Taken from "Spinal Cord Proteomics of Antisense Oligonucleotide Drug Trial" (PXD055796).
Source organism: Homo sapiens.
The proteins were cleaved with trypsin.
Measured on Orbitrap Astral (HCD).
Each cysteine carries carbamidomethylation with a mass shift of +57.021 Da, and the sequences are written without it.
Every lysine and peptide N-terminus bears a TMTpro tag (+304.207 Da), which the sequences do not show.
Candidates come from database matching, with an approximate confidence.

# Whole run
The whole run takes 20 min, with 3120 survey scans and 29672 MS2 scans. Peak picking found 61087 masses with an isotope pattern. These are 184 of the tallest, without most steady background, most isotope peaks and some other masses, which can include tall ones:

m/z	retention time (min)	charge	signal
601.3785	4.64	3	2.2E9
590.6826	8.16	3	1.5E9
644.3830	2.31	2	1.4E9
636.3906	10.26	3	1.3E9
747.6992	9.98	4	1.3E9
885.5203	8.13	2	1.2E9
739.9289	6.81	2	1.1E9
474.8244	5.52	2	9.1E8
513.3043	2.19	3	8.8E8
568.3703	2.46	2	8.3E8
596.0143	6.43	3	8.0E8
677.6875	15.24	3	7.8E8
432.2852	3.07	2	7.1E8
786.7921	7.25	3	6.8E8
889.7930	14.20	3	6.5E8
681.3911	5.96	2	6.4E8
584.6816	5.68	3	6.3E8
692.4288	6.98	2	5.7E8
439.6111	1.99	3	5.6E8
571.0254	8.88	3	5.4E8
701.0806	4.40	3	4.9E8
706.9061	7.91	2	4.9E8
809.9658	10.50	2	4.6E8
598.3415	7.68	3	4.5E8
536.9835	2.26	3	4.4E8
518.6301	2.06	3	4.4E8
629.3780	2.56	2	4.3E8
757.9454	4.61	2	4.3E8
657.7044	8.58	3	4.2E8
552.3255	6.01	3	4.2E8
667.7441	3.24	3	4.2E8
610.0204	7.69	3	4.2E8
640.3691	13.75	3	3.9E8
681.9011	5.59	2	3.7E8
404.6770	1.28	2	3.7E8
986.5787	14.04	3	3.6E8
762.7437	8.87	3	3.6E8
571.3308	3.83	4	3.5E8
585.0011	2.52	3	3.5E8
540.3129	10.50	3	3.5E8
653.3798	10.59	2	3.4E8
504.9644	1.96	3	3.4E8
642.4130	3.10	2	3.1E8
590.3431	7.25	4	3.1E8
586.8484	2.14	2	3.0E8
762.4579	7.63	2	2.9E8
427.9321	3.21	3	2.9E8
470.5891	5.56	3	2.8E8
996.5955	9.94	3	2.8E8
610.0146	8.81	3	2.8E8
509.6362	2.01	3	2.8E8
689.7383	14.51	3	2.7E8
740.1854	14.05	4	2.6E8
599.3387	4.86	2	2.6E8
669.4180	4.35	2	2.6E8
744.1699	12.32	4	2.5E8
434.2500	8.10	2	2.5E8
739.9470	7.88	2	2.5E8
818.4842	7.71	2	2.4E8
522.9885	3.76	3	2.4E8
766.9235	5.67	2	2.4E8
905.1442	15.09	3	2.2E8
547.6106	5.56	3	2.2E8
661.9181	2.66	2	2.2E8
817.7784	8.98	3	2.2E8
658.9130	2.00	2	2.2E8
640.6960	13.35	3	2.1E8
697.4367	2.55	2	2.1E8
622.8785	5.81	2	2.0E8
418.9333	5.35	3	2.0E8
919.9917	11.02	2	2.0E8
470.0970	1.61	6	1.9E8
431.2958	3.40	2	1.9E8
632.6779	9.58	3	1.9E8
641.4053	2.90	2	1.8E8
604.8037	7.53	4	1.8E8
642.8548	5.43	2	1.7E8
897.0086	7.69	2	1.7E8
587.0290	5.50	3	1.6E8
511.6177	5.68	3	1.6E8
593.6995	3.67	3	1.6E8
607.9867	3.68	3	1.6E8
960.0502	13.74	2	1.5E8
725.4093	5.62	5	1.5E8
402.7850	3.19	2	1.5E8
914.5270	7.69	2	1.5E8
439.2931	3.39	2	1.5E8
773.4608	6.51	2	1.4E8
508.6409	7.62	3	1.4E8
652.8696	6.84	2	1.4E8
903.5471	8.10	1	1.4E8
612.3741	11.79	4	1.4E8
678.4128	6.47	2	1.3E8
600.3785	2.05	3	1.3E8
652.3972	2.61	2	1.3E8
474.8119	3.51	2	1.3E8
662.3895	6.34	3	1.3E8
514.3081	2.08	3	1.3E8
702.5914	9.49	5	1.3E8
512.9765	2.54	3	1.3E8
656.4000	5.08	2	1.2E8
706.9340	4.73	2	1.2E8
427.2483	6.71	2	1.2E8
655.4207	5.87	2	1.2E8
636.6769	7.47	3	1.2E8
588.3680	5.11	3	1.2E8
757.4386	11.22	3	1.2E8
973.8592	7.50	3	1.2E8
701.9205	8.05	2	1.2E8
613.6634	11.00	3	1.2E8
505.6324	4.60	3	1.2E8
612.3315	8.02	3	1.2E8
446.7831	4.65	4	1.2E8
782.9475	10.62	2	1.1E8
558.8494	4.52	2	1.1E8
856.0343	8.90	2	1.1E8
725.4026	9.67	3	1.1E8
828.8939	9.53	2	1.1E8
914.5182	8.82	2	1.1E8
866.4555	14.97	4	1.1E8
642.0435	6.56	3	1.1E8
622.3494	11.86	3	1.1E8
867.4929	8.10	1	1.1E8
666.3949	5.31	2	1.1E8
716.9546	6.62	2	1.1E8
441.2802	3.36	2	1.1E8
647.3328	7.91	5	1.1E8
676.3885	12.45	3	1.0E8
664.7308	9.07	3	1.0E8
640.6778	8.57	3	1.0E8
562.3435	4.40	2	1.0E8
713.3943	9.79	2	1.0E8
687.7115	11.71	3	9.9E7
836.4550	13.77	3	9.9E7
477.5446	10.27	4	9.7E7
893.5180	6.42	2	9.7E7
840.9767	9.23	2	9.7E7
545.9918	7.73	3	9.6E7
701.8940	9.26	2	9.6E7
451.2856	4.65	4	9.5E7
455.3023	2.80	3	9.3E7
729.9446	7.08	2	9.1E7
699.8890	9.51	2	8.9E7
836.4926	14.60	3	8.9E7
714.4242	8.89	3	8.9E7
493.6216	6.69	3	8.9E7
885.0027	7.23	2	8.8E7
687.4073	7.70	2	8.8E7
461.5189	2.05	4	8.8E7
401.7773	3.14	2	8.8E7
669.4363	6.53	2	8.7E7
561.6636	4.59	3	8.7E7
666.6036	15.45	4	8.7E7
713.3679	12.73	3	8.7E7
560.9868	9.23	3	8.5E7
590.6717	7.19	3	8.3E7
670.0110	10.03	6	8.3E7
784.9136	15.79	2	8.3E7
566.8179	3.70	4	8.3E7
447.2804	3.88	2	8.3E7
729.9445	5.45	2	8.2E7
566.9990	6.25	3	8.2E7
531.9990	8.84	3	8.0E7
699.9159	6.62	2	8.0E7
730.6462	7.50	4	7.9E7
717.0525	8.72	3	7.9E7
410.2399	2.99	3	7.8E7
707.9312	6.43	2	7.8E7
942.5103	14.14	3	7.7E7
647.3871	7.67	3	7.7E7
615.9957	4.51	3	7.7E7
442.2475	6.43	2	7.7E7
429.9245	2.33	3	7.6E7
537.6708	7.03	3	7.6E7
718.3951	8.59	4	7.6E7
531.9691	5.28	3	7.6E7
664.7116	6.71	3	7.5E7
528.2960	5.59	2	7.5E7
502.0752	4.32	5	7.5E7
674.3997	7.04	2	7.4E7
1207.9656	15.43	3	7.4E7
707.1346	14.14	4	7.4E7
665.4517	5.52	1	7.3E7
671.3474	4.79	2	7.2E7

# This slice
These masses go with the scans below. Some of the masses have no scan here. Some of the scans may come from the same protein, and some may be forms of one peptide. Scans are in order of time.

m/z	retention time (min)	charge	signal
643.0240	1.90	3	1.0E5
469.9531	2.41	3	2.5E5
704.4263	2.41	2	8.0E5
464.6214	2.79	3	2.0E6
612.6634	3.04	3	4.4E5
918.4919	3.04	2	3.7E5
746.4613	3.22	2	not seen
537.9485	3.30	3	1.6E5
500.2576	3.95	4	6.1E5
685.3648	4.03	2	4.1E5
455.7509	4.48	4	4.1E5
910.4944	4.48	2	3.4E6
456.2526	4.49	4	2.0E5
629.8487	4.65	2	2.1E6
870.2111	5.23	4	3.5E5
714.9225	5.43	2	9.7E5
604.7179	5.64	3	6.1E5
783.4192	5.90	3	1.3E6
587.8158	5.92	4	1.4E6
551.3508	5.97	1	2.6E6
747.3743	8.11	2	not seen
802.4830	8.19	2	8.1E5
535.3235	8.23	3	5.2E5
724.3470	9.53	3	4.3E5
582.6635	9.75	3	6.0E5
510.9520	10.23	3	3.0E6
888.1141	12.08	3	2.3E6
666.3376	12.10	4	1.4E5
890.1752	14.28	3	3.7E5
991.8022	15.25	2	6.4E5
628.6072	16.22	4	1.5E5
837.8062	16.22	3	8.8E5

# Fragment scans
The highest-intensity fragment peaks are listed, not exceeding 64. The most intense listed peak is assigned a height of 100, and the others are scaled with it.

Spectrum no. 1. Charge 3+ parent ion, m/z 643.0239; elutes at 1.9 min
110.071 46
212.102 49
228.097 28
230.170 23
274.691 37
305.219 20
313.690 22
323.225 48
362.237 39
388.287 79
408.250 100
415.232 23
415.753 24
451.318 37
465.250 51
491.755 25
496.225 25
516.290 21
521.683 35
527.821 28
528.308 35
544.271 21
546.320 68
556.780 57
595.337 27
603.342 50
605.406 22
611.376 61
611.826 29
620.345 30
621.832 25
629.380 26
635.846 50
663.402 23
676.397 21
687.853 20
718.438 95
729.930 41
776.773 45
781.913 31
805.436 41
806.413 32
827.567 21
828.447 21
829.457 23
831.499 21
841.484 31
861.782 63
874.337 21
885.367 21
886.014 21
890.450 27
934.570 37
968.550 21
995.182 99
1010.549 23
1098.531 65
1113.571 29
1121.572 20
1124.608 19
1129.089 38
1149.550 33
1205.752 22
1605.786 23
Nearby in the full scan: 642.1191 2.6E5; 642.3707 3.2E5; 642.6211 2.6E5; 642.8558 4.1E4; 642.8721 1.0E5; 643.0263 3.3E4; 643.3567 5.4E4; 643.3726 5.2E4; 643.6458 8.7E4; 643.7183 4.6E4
Top hit: GPSGPQGP(+15.99)GGPP(+15.99)GPK
Certainty: 0.70
Runners-up: another sequence or form (confidence 0.30)
Assigned peaks: 451.318 [y(1)] | 274.691 [y(2)²⁺] | 605.406 [y(3)] | 718.438 [y(4)] | 408.250 [y(5)²⁺] | 362.237 [b(1)] | 546.320 [b(3)] | 603.342 [b(4)] | 828.447 [b(6)] | 528.308 [b(3)-H2O] | 212.102 [int(GGP)] | 228.097 [int(GP(+15.99)G)]

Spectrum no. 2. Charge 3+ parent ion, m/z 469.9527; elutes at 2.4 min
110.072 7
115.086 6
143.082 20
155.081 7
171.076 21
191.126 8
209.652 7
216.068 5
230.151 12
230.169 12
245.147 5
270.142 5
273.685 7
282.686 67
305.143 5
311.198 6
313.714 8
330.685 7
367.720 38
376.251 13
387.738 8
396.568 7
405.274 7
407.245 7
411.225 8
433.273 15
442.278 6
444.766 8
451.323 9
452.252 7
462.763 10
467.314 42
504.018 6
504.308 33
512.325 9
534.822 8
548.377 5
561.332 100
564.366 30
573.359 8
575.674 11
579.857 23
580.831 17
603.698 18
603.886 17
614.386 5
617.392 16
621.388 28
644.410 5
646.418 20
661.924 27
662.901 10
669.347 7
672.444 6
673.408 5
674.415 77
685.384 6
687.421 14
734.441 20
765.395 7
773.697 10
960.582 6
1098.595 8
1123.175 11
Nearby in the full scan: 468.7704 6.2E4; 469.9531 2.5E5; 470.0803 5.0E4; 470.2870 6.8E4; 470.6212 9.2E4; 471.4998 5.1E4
Top hit: GAAGLP(+15.99)GP(+15.99)K
Certainty: 0.90
Assigned peaks: 451.323 [y(1)] | 564.366 [y(2)] | 282.686 [y(2)²⁺] | 621.388 [y(3)] | 311.198 [y(3)²⁺] | 734.441 [y(4)] | 367.720 [y(4)²⁺] | 433.273 [b(2)] | 504.308 [b(3)] | 561.332 [b(4)] | 674.415 [b(5)] | 405.274 [a(2)] | 646.418 [a(5)] | 115.086 [int(AA-CO)] | 143.082 [int(AA)] | 171.076 [int(P(+15.99)G)]

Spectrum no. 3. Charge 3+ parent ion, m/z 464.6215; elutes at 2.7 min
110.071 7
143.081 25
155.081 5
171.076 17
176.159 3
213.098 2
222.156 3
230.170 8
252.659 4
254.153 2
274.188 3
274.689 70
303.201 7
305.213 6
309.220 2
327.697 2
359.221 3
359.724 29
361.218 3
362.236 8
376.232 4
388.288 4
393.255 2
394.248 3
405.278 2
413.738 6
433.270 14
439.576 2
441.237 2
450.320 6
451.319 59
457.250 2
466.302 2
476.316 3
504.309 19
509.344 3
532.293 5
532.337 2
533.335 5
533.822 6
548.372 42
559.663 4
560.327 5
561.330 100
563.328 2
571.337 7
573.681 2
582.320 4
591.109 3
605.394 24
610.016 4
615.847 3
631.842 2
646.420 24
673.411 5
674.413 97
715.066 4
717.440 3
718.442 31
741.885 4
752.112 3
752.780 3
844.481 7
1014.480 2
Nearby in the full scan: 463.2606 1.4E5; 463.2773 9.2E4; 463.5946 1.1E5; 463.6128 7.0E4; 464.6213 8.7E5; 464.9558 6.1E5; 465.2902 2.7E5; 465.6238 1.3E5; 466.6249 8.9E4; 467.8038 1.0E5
Against scan 2, this peptide measures about 15.99 Da lighter. Shared peaks include scan 2's b(2), b(3), b(4), b(5) and y(1). Shifted by that mass, divided by the ion's charge: scan 2's y(2) to 548.372, y(2)²⁺ to 274.689, y(3) to 605.394, y(3)²⁺ to 303.201, y(4) to 718.442.
Top hit: GAAGLP(+15.99)GPK
Certainty: 0.90
Assigned peaks: 451.319 [y(1)] | 548.372 [y(2)] | 274.689 [y(2)²⁺] | 605.394 [y(3)] | 303.201 [y(3)²⁺] | 718.442 [y(4)] | 359.724 [y(4)²⁺] | 362.236 [b(1)] | 433.270 [b(2)] | 504.309 [b(3)] | 561.330 [b(4)] | 674.413 [b(5)] | 844.481 [b(7)] | 405.278 [a(2)] | 476.316 [a(3)] | 533.335 [a(4)] | 646.420 [a(5)] | 143.081 [int(AA)] | 155.081 [int(GP)] | 171.076 [int(P(+15.99)G)] | 305.213 [whole tag]

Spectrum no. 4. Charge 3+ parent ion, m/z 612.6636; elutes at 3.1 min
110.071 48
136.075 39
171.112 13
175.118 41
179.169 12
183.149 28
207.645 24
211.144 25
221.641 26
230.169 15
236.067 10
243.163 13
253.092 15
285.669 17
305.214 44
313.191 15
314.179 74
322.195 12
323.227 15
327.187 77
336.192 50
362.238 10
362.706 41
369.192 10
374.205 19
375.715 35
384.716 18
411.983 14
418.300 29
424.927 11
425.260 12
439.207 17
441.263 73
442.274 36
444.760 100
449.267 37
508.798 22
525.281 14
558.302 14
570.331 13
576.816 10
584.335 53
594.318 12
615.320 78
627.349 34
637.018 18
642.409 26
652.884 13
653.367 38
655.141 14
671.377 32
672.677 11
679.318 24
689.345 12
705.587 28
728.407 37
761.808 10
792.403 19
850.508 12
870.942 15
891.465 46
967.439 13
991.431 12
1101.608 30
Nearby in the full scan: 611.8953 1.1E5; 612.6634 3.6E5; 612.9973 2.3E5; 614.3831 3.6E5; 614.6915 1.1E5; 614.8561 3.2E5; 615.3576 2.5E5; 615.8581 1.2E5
Top hit: HAGTPLYLGATAGM(+15.99)R
Certainty: 0.99
Assigned peaks: 175.118 [y(1)] | 679.318 [y(7)] | 792.403 [y(8)] | 442.274 [b(1)] | 221.641 [b(1)²⁺] | 570.331 [b(3)] | 285.669 [b(3)²⁺] | 671.377 [b(4)] | 336.192 [b(4)²⁺] | 384.716 [b(5)²⁺] | 441.263 [b(6)²⁺] | 558.302 [y(6)-CH4SO] | 615.320 [y(7)-CH4SO] | 728.407 [y(8)-CH4SO] | 891.465 [y(9)-CH4SO] | 1101.608 [y(11)-CH4SO] | 689.345 [y(14)-NH3²⁺] | 653.367 [b(4)-H2O] | 327.187 [b(4)-H2O²⁺] | 375.715 [b(5)-H2O²⁺] | 374.205 [int(PLY)] | 110.071 [imm H] | 136.075 [imm Y] | 305.214 [whole tag]

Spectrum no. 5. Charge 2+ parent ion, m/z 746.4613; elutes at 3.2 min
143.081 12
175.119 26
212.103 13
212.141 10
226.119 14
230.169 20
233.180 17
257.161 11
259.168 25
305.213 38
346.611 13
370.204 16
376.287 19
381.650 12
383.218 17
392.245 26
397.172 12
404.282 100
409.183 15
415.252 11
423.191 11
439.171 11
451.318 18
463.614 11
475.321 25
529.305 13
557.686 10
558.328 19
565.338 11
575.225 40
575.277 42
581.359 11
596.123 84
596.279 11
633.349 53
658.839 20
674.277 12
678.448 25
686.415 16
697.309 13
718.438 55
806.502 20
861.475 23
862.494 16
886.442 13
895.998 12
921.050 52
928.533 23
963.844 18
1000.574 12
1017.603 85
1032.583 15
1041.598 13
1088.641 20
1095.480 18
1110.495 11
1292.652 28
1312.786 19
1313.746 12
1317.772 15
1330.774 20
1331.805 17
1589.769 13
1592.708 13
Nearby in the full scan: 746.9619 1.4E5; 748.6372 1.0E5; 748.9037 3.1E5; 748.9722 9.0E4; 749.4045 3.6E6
Top hit: VAPNQNLK
Certainty: 0.99
Assigned peaks: 451.318 [y(1)] | 678.448 [y(3)] | 806.502 [y(4)] | 1017.603 [y(6)] | 1088.641 [y(7)] | 404.282 [b(1)] | 475.321 [b(2)] | 686.415 [b(4)] | 1041.598 [b(7)] | 1000.574 [y(6)-NH3] | 376.287 [a(1)] | 305.213 [whole tag]

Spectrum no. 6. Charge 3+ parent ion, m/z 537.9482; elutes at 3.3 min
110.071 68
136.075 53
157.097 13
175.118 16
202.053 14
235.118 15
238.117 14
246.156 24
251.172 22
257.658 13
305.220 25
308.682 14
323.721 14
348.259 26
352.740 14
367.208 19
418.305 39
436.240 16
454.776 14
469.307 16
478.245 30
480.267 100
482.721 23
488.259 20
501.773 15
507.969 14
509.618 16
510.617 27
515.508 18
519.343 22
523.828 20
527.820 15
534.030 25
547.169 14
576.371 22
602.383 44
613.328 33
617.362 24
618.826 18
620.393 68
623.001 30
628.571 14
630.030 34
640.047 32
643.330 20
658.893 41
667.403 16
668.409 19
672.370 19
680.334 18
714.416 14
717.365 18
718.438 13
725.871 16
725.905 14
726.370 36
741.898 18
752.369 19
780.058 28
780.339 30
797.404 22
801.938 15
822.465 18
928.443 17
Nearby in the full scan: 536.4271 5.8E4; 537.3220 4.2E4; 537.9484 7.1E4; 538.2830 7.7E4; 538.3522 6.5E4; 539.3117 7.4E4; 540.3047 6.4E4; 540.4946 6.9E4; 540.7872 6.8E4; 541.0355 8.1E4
Top hit: LTTMAM(+15.99)YPHAR
Certainty: 0.95
Assigned peaks: 175.118 [y(1)] | 246.156 [y(2)] | 480.267 [y(4)] | 643.330 [y(5)] | 418.305 [b(1)] | 519.343 [b(2)] | 620.393 [b(3)] | 822.465 [b(5)] | 726.370 [y(6)-CH4SO] | 797.404 [y(7)-CH4SO] | 928.443 [y(8)-CH4SO] | 602.383 [b(3)-H2O] | 110.071 [imm H] | 136.075 [imm Y]

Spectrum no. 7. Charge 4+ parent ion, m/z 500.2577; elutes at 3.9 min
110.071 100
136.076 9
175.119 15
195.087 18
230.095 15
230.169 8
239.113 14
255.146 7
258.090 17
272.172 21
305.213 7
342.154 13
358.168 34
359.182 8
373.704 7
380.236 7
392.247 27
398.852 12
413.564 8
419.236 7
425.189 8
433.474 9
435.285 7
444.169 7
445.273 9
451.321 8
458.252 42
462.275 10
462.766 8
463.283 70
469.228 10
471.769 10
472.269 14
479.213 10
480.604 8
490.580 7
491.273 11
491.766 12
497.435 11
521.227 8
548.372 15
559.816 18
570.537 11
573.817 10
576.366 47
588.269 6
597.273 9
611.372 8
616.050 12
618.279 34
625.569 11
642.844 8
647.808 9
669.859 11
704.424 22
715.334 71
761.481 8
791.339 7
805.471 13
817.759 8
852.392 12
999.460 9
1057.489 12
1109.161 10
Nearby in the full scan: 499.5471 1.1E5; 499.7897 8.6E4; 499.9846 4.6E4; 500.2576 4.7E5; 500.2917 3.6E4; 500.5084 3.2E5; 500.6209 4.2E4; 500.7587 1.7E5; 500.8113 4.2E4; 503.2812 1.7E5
Top hit: SALQTHGFHPCWPR
Certainty: 0.99
Assigned peaks: 175.119 [y(1)] | 272.172 [y(2)] | 458.252 [y(3)] | 618.279 [y(4)] | 715.334 [y(5)] | 358.168 [y(5)²⁺] | 852.392 [y(6)] | 999.460 [y(7)] | 597.273 [y(9)²⁺] | 392.247 [b(1)] | 463.283 [b(2)] | 576.366 [b(3)] | 704.424 [b(4)] | 805.471 [b(5)] | 471.769 [b(6)²⁺] | 573.817 [b(8)²⁺] | 255.146 [y(2)-NH3] | 445.273 [b(2)-H2O] | 462.766 [b(6)-H2O²⁺] | 491.273 [b(7)-H2O²⁺] | 491.766 [b(7)-NH3²⁺] | 435.285 [a(2)] | 548.372 [a(3)] | 195.087 [int(HG)] | 230.095 [int(PC-CO)] | 239.113 [int(TH)] | 258.090 [int(PC)] | 342.154 [int(HGF)] | 444.169 [int(PCW)] | 479.213 [int(HGFH)] | 110.071 [imm H] | 305.213 [whole tag]

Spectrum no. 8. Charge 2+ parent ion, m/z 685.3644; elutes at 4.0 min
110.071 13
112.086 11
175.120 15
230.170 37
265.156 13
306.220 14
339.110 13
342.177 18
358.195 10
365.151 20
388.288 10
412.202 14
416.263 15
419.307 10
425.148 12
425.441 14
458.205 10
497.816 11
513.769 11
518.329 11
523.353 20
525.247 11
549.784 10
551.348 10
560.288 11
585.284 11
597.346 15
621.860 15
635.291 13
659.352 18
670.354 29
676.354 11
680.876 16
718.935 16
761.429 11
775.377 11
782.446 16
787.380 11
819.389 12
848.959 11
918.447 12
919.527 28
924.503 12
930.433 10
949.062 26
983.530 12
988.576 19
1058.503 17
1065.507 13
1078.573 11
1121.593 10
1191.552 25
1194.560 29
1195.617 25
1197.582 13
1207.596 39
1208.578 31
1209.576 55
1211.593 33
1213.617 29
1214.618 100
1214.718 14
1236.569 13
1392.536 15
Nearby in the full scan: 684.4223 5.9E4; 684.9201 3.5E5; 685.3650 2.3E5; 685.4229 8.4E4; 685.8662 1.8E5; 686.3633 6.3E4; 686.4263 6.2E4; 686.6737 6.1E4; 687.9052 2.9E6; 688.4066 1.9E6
Top hit: FVCVGGSPSR
Certainty: 0.90
Assigned peaks: 175.120 [y(1)] | 560.288 [y(6)] | 659.352 [y(7)] | 819.389 [y(8)] | 918.447 [y(9)] | 551.348 [b(2)] | 924.503 [b(6)] | 1195.617 [b(9)] | 342.177 [y(3)-NH3] | 523.353 [a(2)] | 676.354 [p-H2O²⁺] | 112.086 [imm R-NH3]

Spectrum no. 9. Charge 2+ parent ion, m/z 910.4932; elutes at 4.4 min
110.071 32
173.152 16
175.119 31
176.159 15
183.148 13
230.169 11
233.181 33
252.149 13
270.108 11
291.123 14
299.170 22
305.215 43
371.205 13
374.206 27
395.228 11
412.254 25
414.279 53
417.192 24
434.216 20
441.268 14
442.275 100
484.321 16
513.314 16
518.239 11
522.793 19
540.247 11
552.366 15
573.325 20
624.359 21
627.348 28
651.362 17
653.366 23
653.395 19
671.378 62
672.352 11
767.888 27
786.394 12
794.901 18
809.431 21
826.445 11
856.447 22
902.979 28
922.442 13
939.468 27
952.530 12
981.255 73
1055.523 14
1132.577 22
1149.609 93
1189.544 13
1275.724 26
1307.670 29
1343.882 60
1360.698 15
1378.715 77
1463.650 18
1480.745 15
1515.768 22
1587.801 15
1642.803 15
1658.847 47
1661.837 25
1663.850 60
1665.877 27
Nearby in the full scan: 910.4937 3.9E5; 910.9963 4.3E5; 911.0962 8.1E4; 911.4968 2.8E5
Against scan 4, this peptide measures about 16.00 Da lighter. Shared peaks include that scan's b(1), b(4) and y(1).
Top hit: HAGTPLYLGATAGMR
Certainty: 0.99
Assigned peaks: 175.119 [y(1)] | 434.216 [y(4)] | 939.468 [y(9)] | 1149.609 [y(11)] | 1307.670 [y(13)] | 1378.715 [y(14)] | 442.275 [b(1)] | 513.314 [b(2)] | 671.378 [b(4)] | 522.793 [b(7)²⁺] | 417.192 [y(4)-NH3] | 518.239 [y(5)-NH3] | 922.442 [y(9)-NH3] | 1132.577 [y(11)-NH3] | 1360.698 [y(14)-H2O] | 653.366 [b(4)-H2O] | 414.279 [a(1)] | 374.206 [int(PLY)] | 110.071 [imm H] | 305.215 [whole tag]

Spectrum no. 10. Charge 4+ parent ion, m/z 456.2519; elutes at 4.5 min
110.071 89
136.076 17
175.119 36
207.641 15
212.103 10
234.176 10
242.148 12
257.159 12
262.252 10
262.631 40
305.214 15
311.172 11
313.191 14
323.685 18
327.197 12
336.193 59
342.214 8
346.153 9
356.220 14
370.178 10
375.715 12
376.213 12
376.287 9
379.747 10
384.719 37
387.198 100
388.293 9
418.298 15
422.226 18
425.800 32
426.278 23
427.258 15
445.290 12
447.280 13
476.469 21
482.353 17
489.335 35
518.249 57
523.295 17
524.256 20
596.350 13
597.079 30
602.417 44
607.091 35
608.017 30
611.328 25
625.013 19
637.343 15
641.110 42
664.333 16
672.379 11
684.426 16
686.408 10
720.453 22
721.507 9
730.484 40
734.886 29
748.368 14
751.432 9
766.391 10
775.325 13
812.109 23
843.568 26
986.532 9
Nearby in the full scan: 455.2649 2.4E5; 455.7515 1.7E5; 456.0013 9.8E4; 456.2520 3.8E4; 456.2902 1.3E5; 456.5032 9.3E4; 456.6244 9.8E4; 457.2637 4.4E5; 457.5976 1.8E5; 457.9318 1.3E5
Top hit: no confident match

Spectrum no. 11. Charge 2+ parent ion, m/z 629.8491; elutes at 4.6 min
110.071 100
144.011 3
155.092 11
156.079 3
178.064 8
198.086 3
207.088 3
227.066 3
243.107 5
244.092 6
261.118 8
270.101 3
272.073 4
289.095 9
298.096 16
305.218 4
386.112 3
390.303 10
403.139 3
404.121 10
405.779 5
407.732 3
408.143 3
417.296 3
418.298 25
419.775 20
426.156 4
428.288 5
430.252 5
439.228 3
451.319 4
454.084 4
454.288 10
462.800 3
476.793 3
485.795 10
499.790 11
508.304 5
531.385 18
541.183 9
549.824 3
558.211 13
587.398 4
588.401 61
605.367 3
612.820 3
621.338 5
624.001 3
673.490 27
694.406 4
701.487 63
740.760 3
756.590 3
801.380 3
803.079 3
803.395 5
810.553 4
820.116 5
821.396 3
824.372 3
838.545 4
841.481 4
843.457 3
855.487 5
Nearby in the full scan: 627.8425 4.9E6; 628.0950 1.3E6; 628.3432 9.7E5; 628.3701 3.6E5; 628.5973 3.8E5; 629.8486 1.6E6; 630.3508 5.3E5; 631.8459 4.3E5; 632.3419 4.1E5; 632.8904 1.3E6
Top hit: LLGIHCQN
Certainty: 0.98
Assigned peaks: 261.118 [y(2)] | 558.211 [y(4)] | 418.298 [b(1)] | 531.385 [b(2)] | 588.401 [b(3)] | 701.487 [b(4)] | 838.545 [b(5)] | 419.775 [b(5)²⁺] | 499.790 [b(6)²⁺] | 243.107 [y(2)-H2O] | 244.092 [y(2)-NH3] | 403.139 [y(3)-H2O] | 404.121 [y(3)-NH3] | 541.183 [y(4)-NH3] | 824.372 [y(7)-NH3] | 390.303 [a(1)] | 673.490 [a(4)] | 810.553 [a(5)] | 621.338 [p-NH3²⁺] | 270.101 [int(HC-CO)] | 289.095 [int(CQ)] | 298.096 [int(HC)] | 426.156 [int(HCQ)] | 110.071 [imm H]

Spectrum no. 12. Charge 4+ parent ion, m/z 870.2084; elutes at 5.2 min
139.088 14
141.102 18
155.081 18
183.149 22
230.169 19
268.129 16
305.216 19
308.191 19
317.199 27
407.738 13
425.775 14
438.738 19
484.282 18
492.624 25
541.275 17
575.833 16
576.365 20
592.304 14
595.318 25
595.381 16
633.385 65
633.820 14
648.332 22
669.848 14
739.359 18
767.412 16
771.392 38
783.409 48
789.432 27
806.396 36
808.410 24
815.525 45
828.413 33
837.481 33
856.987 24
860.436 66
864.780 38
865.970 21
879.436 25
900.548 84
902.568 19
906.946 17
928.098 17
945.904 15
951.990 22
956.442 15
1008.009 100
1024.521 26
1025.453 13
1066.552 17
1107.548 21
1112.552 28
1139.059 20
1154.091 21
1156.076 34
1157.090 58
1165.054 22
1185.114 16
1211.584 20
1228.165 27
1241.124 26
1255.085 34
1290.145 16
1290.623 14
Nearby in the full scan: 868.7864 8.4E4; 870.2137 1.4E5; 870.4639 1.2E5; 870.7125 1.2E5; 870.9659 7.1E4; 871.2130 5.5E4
Top hit: GLTGPIGPP(+15.99)GPAGAP(+15.99)GDKGESGPSGPAGPTGAR
Certainty: 0.35
Runners-up: another sequence or form (confidence 0.65)
Assigned peaks: 783.409 [y(9)] | 1024.521 [y(12)] | 1008.009 [y(19)²⁺] | 1107.548 [y(22)²⁺] | 1156.076 [y(23)²⁺] | 1241.124 [y(25)²⁺] | 576.365 [b(3)] | 633.385 [b(4)] | 900.548 [b(7)] | 541.275 [y(6)-NH3] | 865.970 [p-NH3⁴⁺] | 268.129 [int(GPP(+15.99))] | 305.216 [whole tag]

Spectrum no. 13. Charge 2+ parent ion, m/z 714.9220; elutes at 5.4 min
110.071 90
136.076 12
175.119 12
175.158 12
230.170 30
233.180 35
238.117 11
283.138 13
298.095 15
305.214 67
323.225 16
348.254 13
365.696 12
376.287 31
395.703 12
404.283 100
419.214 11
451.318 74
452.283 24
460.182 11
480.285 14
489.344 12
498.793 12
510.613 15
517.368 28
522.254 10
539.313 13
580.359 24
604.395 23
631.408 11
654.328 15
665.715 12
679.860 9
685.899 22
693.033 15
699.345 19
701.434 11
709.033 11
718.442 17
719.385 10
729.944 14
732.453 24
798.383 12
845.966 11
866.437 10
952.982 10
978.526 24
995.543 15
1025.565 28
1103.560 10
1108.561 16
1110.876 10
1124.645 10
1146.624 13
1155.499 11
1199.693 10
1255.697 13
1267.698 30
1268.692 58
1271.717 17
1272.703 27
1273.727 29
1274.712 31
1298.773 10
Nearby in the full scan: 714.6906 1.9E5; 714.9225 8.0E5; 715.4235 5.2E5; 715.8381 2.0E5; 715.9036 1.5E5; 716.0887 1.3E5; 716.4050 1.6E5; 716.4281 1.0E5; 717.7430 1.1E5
Top hit: VLSNMEK
Certainty: 0.98
Assigned peaks: 451.318 [y(1)] | 580.359 [y(2)] | 1025.565 [y(6)] | 404.283 [b(1)] | 517.368 [b(2)] | 604.395 [b(3)] | 718.442 [b(4)] | 978.526 [b(6)] | 376.287 [a(1)] | 305.214 [whole tag]

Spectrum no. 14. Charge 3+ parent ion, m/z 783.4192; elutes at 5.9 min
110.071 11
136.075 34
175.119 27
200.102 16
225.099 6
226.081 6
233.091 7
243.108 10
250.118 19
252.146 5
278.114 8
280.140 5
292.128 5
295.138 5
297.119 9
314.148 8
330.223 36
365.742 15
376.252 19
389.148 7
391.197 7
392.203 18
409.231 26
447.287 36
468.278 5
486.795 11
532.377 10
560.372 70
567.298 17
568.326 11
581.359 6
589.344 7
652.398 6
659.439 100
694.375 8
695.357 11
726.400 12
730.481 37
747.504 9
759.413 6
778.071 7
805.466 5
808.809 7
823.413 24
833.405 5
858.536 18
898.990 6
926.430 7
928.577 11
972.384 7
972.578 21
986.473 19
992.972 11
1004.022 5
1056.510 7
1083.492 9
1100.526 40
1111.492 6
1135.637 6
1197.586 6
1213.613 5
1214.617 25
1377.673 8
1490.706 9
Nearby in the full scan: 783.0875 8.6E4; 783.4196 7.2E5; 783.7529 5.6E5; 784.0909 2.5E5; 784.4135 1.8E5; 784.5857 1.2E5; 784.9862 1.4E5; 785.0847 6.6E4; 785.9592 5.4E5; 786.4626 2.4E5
Top hit: AALVAQNYINYQQGTPHR
Certainty: 0.99
Assigned peaks: 175.119 [y(1)] | 409.231 [y(3)] | 567.298 [y(5)] | 695.357 [y(6)] | 823.413 [y(7)] | 986.473 [y(8)] | 1100.526 [y(9)] | 1213.613 [y(10)] | 1490.706 [y(12)] | 376.252 [b(1)] | 447.287 [b(2)] | 560.372 [b(3)] | 659.439 [b(4)] | 730.481 [b(5)] | 858.536 [b(6)] | 972.578 [b(7)] | 1135.637 [b(8)] | 392.203 [y(3)-NH3] | 1083.492 [y(9)-NH3] | 532.377 [a(3)] | 200.102 [int(AQ)] | 243.108 [int(QN)] | 250.118 [int(NY-CO)] | 278.114 [int(NY)] | 292.128 [int(YQ)] | 314.148 [int(AQN)] | 391.197 [int(NYI)] | 110.071 [imm H] | 136.075 [imm Y]

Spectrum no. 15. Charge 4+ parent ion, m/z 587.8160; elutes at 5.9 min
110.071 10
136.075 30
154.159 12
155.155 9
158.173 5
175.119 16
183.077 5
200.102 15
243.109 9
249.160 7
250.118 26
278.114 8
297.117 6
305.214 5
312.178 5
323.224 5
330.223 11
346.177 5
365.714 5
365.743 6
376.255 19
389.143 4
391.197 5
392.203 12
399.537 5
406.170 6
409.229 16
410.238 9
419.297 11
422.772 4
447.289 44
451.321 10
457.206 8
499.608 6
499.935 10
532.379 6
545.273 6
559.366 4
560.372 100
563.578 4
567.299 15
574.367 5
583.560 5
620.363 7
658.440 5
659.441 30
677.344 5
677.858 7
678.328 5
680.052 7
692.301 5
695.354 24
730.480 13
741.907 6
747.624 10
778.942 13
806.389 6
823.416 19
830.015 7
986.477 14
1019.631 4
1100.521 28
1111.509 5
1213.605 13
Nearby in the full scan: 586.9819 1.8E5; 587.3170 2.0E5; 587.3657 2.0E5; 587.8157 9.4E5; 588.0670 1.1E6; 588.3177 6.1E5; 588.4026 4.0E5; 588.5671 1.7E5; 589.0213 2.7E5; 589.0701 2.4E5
The same neutral mass as scan 14, in a different charge state and at about the same time. Recurring here: that scan's y(1), y(3), y(5), y(6), y(7), y(8), y(9) and y(10).
Top hit: AALVAQNYINYQQGTPHR
Certainty: 0.99
Assigned peaks: 175.119 [y(1)] | 312.178 [y(2)] | 409.229 [y(3)] | 567.299 [y(5)] | 695.354 [y(6)] | 823.416 [y(7)] | 986.477 [y(8)] | 1100.521 [y(9)] | 1213.605 [y(10)] | 376.255 [b(1)] | 447.289 [b(2)] | 560.372 [b(3)] | 659.441 [b(4)] | 730.480 [b(5)] | 392.203 [y(3)-NH3] | 677.344 [y(6)-H2O] | 678.328 [y(6)-NH3] | 806.389 [y(7)-NH3] | 419.297 [a(2)] | 532.379 [a(3)] | 583.560 [p-NH3⁴⁺] | 200.102 [int(AQ)] | 243.109 [int(QN)] | 250.118 [int(NY-CO)] | 278.114 [int(NY)] | 391.197 [int(NYI)] | 406.170 [int(QNY)] | 110.071 [imm H] | 136.075 [imm Y] | 305.214 [whole tag]

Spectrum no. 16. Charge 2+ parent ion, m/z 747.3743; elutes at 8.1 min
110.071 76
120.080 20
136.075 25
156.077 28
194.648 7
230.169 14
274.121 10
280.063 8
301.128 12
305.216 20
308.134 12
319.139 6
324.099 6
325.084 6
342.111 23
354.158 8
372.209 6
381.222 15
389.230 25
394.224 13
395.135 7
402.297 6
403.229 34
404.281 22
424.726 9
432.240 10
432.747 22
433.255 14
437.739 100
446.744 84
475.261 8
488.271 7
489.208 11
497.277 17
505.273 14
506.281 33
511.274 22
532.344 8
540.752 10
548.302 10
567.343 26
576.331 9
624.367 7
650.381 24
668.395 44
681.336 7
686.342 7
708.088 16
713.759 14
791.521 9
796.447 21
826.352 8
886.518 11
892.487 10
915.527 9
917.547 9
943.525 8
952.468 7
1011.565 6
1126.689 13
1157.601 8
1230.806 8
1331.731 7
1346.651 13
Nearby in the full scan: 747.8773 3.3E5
Top hit: VYTHSFLCY
Certainty: 0.98
Assigned peaks: 342.111 [y(2)] | 826.352 [y(6)] | 404.281 [b(1)] | 567.343 [b(2)] | 668.395 [b(3)] | 403.229 [b(4)²⁺] | 892.487 [b(5)] | 446.744 [b(5)²⁺] | 324.099 [y(2)-H2O] | 650.381 [b(3)-H2O] | 394.224 [b(4)-H2O²⁺] | 437.739 [b(5)-H2O²⁺] | 511.274 [b(6)-H2O²⁺] | 274.121 [int(LC)] | 489.208 [int(YTHS)] | 110.071 [imm H] | 120.080 [imm F] | 136.075 [imm Y]

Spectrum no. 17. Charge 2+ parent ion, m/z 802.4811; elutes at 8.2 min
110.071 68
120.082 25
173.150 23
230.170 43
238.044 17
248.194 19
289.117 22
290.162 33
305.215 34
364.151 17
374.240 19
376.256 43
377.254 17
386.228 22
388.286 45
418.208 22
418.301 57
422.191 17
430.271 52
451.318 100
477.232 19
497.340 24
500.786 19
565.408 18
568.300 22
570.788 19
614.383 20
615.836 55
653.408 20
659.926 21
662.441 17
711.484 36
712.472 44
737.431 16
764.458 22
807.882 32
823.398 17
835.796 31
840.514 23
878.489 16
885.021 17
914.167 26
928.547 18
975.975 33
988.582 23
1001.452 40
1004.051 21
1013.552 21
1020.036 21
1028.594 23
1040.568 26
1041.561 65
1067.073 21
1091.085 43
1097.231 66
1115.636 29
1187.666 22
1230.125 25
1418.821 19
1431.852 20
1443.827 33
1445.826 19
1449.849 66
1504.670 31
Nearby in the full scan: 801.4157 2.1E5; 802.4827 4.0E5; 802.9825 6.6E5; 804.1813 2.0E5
Top hit: IASTSEFLK
Certainty: 0.99
Assigned peaks: 451.318 [y(1)] | 711.484 [y(3)] | 840.514 [y(4)] | 1028.594 [y(6)] | 1115.636 [y(7)] | 418.301 [b(1)] | 764.458 [b(5)] | 1040.568 [b(7)] | 120.082 [imm F] | 305.215 [whole tag]

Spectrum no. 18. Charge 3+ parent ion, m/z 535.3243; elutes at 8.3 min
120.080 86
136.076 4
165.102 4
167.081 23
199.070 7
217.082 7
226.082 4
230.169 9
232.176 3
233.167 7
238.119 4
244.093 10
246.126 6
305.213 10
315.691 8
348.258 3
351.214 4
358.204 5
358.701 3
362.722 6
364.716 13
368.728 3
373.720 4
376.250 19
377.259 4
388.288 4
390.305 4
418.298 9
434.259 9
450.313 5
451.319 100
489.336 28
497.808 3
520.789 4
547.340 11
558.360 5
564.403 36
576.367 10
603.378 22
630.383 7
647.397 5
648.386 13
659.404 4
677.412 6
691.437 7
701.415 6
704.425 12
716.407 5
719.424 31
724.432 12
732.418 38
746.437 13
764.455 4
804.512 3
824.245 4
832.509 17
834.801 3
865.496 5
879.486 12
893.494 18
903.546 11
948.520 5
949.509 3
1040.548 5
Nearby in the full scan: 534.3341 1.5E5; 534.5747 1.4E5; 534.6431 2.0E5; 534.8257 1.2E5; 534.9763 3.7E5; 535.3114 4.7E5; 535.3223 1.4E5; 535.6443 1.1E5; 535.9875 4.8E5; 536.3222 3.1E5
The same neutral mass as scan 17, in a different charge state and at about the same time. The peaks in common include scan 17's b(1), b(5), b(7) and y(1).
Top hit: IASTSEFLK
Certainty: 0.99
Assigned peaks: 451.319 [y(1)] | 564.403 [y(2)] | 418.298 [b(1)] | 489.336 [b(2)] | 576.367 [b(3)] | 677.412 [b(4)] | 764.455 [b(5)] | 893.494 [b(6)] | 1040.548 [b(7)] | 558.360 [b(3)-H2O] | 659.404 [b(4)-H2O] | 746.437 [b(5)-H2O] | 390.305 [a(1)] | 865.496 [a(6)] | 199.070 [int(SE-H2O)] | 217.082 [int(SE)] | 120.080 [imm F] | 305.213 [whole tag]

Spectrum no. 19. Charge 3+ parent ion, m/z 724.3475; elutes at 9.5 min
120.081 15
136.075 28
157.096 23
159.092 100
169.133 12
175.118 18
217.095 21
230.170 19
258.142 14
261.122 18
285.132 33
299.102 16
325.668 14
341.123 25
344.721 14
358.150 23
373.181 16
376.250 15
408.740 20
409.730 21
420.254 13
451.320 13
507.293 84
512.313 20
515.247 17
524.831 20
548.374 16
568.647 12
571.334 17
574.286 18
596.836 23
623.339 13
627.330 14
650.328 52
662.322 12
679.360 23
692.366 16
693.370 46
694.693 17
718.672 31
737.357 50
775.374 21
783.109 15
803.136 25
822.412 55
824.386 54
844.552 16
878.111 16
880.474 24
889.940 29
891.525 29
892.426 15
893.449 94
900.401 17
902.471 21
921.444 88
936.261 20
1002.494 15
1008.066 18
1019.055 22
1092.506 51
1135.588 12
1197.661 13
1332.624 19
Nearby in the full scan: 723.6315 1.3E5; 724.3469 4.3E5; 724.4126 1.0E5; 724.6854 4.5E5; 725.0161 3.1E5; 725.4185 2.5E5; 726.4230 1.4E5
Top hit: AMWEAWGNPSSPYSAGR
Certainty: 0.99
Assigned peaks: 175.118 [y(1)] | 650.328 [y(6)] | 325.668 [y(6)²⁺] | 737.357 [y(7)] | 824.386 [y(8)] | 921.444 [y(9)] | 1092.506 [y(11)] | 376.250 [b(1)] | 507.293 [b(2)] | 693.370 [b(3)] | 822.412 [b(4)] | 893.449 [b(5)] | 373.181 [y(4)-NH3] | 718.672 [p-NH3³⁺] | 261.122 [int(PY)] | 358.150 [int(WGN)] | 136.075 [imm Y] | 159.092 [imm W]

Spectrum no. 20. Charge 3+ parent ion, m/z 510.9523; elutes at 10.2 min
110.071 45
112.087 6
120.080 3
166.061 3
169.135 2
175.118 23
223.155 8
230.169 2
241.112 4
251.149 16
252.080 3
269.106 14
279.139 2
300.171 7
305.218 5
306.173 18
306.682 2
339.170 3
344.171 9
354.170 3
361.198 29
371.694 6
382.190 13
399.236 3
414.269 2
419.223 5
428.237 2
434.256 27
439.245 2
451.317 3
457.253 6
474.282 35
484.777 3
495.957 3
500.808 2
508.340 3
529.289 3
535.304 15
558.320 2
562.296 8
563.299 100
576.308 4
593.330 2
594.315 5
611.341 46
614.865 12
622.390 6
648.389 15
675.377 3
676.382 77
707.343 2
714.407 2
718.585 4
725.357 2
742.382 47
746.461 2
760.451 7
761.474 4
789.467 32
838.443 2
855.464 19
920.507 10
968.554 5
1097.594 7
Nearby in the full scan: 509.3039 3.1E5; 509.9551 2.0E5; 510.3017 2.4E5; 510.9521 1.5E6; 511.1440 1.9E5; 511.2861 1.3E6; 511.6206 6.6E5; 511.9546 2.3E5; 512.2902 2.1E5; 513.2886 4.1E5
Top hit: EEILMHLWR
Certainty: 0.99
Assigned peaks: 175.118 [y(1)] | 361.198 [y(2)] | 474.282 [y(3)] | 611.341 [y(4)] | 306.173 [y(4)²⁺] | 742.382 [y(5)] | 371.694 [y(5)²⁺] | 855.464 [y(6)] | 428.237 [y(6)²⁺] | 968.554 [y(7)] | 484.777 [y(7)²⁺] | 1097.594 [y(8)] | 434.256 [b(1)] | 563.299 [b(2)] | 676.382 [b(3)] | 789.467 [b(4)] | 920.507 [b(5)] | 529.289 [b(6)²⁺] | 344.171 [y(2)-NH3] | 457.253 [y(3)-NH3] | 593.330 [y(4)-H2O] | 594.315 [y(4)-NH3] | 725.357 [y(5)-NH3] | 838.443 [y(6)-NH3] | 535.304 [a(2)] | 648.389 [a(3)] | 761.474 [a(4)] | 223.155 [int(HL-CO)] | 241.112 [int(MH-CO)] | 251.149 [int(HL)] | 269.106 [int(MH)] | 300.171 [int(LW)] | 382.190 [int(LMH)] | 110.071 [imm H] | 112.087 [imm R-NH3]

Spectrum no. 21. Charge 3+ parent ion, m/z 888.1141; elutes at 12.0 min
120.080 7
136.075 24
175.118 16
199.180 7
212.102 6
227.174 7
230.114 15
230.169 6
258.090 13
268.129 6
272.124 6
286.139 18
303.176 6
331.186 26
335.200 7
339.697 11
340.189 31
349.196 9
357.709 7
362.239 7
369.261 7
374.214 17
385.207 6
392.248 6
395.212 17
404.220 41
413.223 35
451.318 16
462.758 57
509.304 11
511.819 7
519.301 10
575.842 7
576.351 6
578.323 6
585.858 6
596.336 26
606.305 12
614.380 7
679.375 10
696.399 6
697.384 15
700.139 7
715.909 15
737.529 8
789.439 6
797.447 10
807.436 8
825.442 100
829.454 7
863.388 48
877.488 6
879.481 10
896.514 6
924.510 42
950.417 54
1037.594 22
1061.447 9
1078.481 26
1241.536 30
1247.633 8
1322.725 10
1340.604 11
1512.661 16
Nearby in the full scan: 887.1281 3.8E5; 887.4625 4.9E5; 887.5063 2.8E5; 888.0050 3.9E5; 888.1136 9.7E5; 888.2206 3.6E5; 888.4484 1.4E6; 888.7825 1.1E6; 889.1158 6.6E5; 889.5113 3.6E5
Top hit: GFSTQVLLGDVYQSPCTMAQR
Certainty: 0.99
Assigned peaks: 175.118 [y(1)] | 303.176 [y(2)] | 374.214 [y(3)] | 606.305 [y(5)] | 863.388 [y(7)] | 950.417 [y(8)] | 1078.481 [y(9)] | 1241.536 [y(10)] | 1340.604 [y(11)] | 1512.661 [y(13)] | 362.239 [b(1)] | 509.304 [b(2)] | 596.336 [b(3)] | 697.384 [b(4)] | 825.442 [b(5)] | 924.510 [b(6)] | 1037.594 [b(7)] | 1322.725 [b(10)] | 1061.447 [y(9)-NH3] | 578.323 [b(3)-H2O] | 679.375 [b(4)-H2O] | 807.436 [b(5)-H2O] | 797.447 [a(5)] | 896.514 [a(6)] | 199.180 [int(LL-CO)] | 212.102 [int(TQ-H2O)] | 227.174 [int(LL)] | 230.114 [int(TQ)] | 258.090 [int(PC)] | 272.124 [int(GDV)] | 286.139 [int(LGD)] | 385.207 [int(LGDV)] | 120.080 [imm F] | 136.075 [imm Y]

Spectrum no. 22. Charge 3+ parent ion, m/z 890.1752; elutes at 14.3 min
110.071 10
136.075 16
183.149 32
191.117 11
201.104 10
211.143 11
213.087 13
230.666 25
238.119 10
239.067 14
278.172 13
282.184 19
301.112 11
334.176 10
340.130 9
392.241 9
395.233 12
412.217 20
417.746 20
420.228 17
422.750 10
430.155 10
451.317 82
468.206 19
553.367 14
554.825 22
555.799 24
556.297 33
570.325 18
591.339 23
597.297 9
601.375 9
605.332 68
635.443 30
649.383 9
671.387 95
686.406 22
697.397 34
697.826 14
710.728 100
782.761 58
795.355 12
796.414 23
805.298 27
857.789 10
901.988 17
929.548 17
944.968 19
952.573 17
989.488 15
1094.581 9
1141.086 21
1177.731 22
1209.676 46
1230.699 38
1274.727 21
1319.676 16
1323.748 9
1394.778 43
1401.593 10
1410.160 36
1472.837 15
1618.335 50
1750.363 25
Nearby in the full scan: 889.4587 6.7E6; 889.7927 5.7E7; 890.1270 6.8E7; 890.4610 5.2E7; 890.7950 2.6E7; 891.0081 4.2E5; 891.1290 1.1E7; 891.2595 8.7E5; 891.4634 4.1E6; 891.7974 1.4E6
Top hit: REMIFEVLAPLAENDAIK picked at isotope +1
Certainty: 0.50
Runners-up: another sequence or form (confidence 0.50)
Assigned peaks: 451.317 [y(1)] | 635.443 [y(3)] | 1274.727 [y(9)] | 417.746 [b(4)²⁺] | 555.799 [b(6)²⁺] | 1209.676 [b(7)] | 605.332 [b(7)²⁺] | 697.397 [b(9)²⁺] | 1472.837 [b(10)-H2O] | 282.184 [int(LAP)] | 301.112 [int(NDA)] | 430.155 [int(AEND)] | 556.297 [b(6)²⁺ 13C]

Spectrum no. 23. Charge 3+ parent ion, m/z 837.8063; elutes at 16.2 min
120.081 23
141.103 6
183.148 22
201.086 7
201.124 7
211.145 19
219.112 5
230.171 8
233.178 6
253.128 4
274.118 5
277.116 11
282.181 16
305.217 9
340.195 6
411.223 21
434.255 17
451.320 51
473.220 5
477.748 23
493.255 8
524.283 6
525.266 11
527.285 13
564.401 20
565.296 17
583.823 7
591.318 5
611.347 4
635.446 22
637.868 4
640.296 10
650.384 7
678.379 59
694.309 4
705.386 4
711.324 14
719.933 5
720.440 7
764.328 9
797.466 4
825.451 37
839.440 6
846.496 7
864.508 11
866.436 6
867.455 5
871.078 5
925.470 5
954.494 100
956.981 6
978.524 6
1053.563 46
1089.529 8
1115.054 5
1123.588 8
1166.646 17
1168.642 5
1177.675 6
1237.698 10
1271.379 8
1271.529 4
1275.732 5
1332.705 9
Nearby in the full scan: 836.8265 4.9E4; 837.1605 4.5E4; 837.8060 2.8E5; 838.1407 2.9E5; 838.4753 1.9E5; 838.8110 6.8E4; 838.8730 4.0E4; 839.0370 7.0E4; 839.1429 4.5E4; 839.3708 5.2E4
Top hit: EMIFEVLAPLAENDAIK
Certainty: 0.99
Assigned peaks: 451.320 [y(1)] | 564.401 [y(2)] | 635.446 [y(3)] | 864.508 [y(5)] | 1177.675 [y(8)] | 637.868 [y(9)²⁺] | 434.255 [b(1)] | 565.296 [b(2)] | 678.379 [b(3)] | 825.451 [b(4)] | 954.494 [b(5)] | 1053.563 [b(6)] | 1166.646 [b(7)] | 1237.698 [b(8)] | 846.496 [y(5)-H2O] | 524.283 [y(7)-NH3²⁺] | 650.384 [a(3)] | 183.148 [int(PL-CO)] | 201.086 [int(AE)] | 211.145 [int(PL)] | 277.116 [int(FE)] | 282.181 [int(LAP)] | 411.223 [int(PLAE)] | 525.266 [int(PLAEN)] | 640.296 [int(PLAEND)] | 120.081 [imm F] | 305.217 [whole tag]

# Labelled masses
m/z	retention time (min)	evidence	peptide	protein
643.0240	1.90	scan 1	GPSGPQGP(+15.99)GGPP(+15.99)GPK (uncertain)	COL1A1, if the peptide is right
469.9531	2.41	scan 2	GAAGLP(+15.99)GP(+15.99)K	COL1A1
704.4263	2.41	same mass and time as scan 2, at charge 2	GAAGLP(+15.99)GP(+15.99)K	COL1A1
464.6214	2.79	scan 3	GAAGLP(+15.99)GPK	COL1A1
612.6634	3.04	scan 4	HAGTPLYLGATAGM(+15.99)R	ENTPD2
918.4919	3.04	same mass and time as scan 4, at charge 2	HAGTPLYLGATAGM(+15.99)R	ENTPD2
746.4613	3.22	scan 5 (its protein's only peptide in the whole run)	VAPNQNLK	COL6A2 (rests on one peptide)
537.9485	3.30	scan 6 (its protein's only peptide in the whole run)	LTTMAM(+15.99)YPHAR	RHOT1 (rests on one peptide)
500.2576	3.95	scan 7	SALQTHGFHPCWPR	ENTPD2
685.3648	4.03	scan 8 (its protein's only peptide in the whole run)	FVCVGGSPSR	UPP1 (rests on one peptide)
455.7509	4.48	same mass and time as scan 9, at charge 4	HAGTPLYLGATAGMR	ENTPD2
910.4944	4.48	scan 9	HAGTPLYLGATAGMR	ENTPD2
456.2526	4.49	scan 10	unassigned	-
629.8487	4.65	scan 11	LLGIHCQN	RAP1GDS1
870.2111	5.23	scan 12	GLTGPIGPP(+15.99)GPAGAP(+15.99)GDKGESGPSGPAGPTGAR (only a guess)	COL1A1, if the peptide is right
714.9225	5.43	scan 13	VLSNMEK	IMPA1
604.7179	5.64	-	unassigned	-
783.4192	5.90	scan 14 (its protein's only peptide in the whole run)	AALVAQNYINYQQGTPHR	LXN (rests on one peptide)
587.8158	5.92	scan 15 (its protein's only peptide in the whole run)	AALVAQNYINYQQGTPHR	LXN (rests on one peptide)
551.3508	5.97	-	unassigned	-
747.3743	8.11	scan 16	VYTHSFLCY	ENTPD2 (or a close relative)
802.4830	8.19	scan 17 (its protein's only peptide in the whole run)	IASTSEFLK	PIK3C2A (rests on one peptide)
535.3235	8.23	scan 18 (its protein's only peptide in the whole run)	IASTSEFLK	PIK3C2A (rests on one peptide)
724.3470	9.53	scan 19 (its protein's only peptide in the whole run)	AMWEAWGNPSSPYSAGR	SCLY (rests on one peptide)
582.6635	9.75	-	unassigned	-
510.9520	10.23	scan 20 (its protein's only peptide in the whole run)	EEILMHLWR	CNDP1 (rests on one peptide)
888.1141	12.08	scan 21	GFSTQVLLGDVYQSPCTMAQR	ENTPD2
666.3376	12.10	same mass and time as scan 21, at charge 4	GFSTQVLLGDVYQSPCTMAQR	ENTPD2
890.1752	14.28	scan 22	REMIFEVLAPLAENDAIK picked at isotope +1 (only a guess)	RAP1GDS1, if the peptide is right
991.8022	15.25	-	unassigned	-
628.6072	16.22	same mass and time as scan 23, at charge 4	EMIFEVLAPLAENDAIK	RAP1GDS1
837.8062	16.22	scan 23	EMIFEVLAPLAENDAIK	RAP1GDS1

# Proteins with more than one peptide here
- Scans 4, 7, 9, 16 and 21: 4 peptides of Ectonucleoside triphosphate diphosphohydrolase 2 (ENTPD2, Q9Y5L3). These scans cover residues 112-126, 235-243 and 255-289 of its 495 residues. 1 of the peptides could also come from a close relative.
- Scans 11 and 23: 2 peptides of Rap1 GTPase-GDP dissociation stimulator 1 (RAP1GDS1, P52306). These scans cover residues 188-195 and 242-258 of its 607 residues. Scan 22 may belong here too.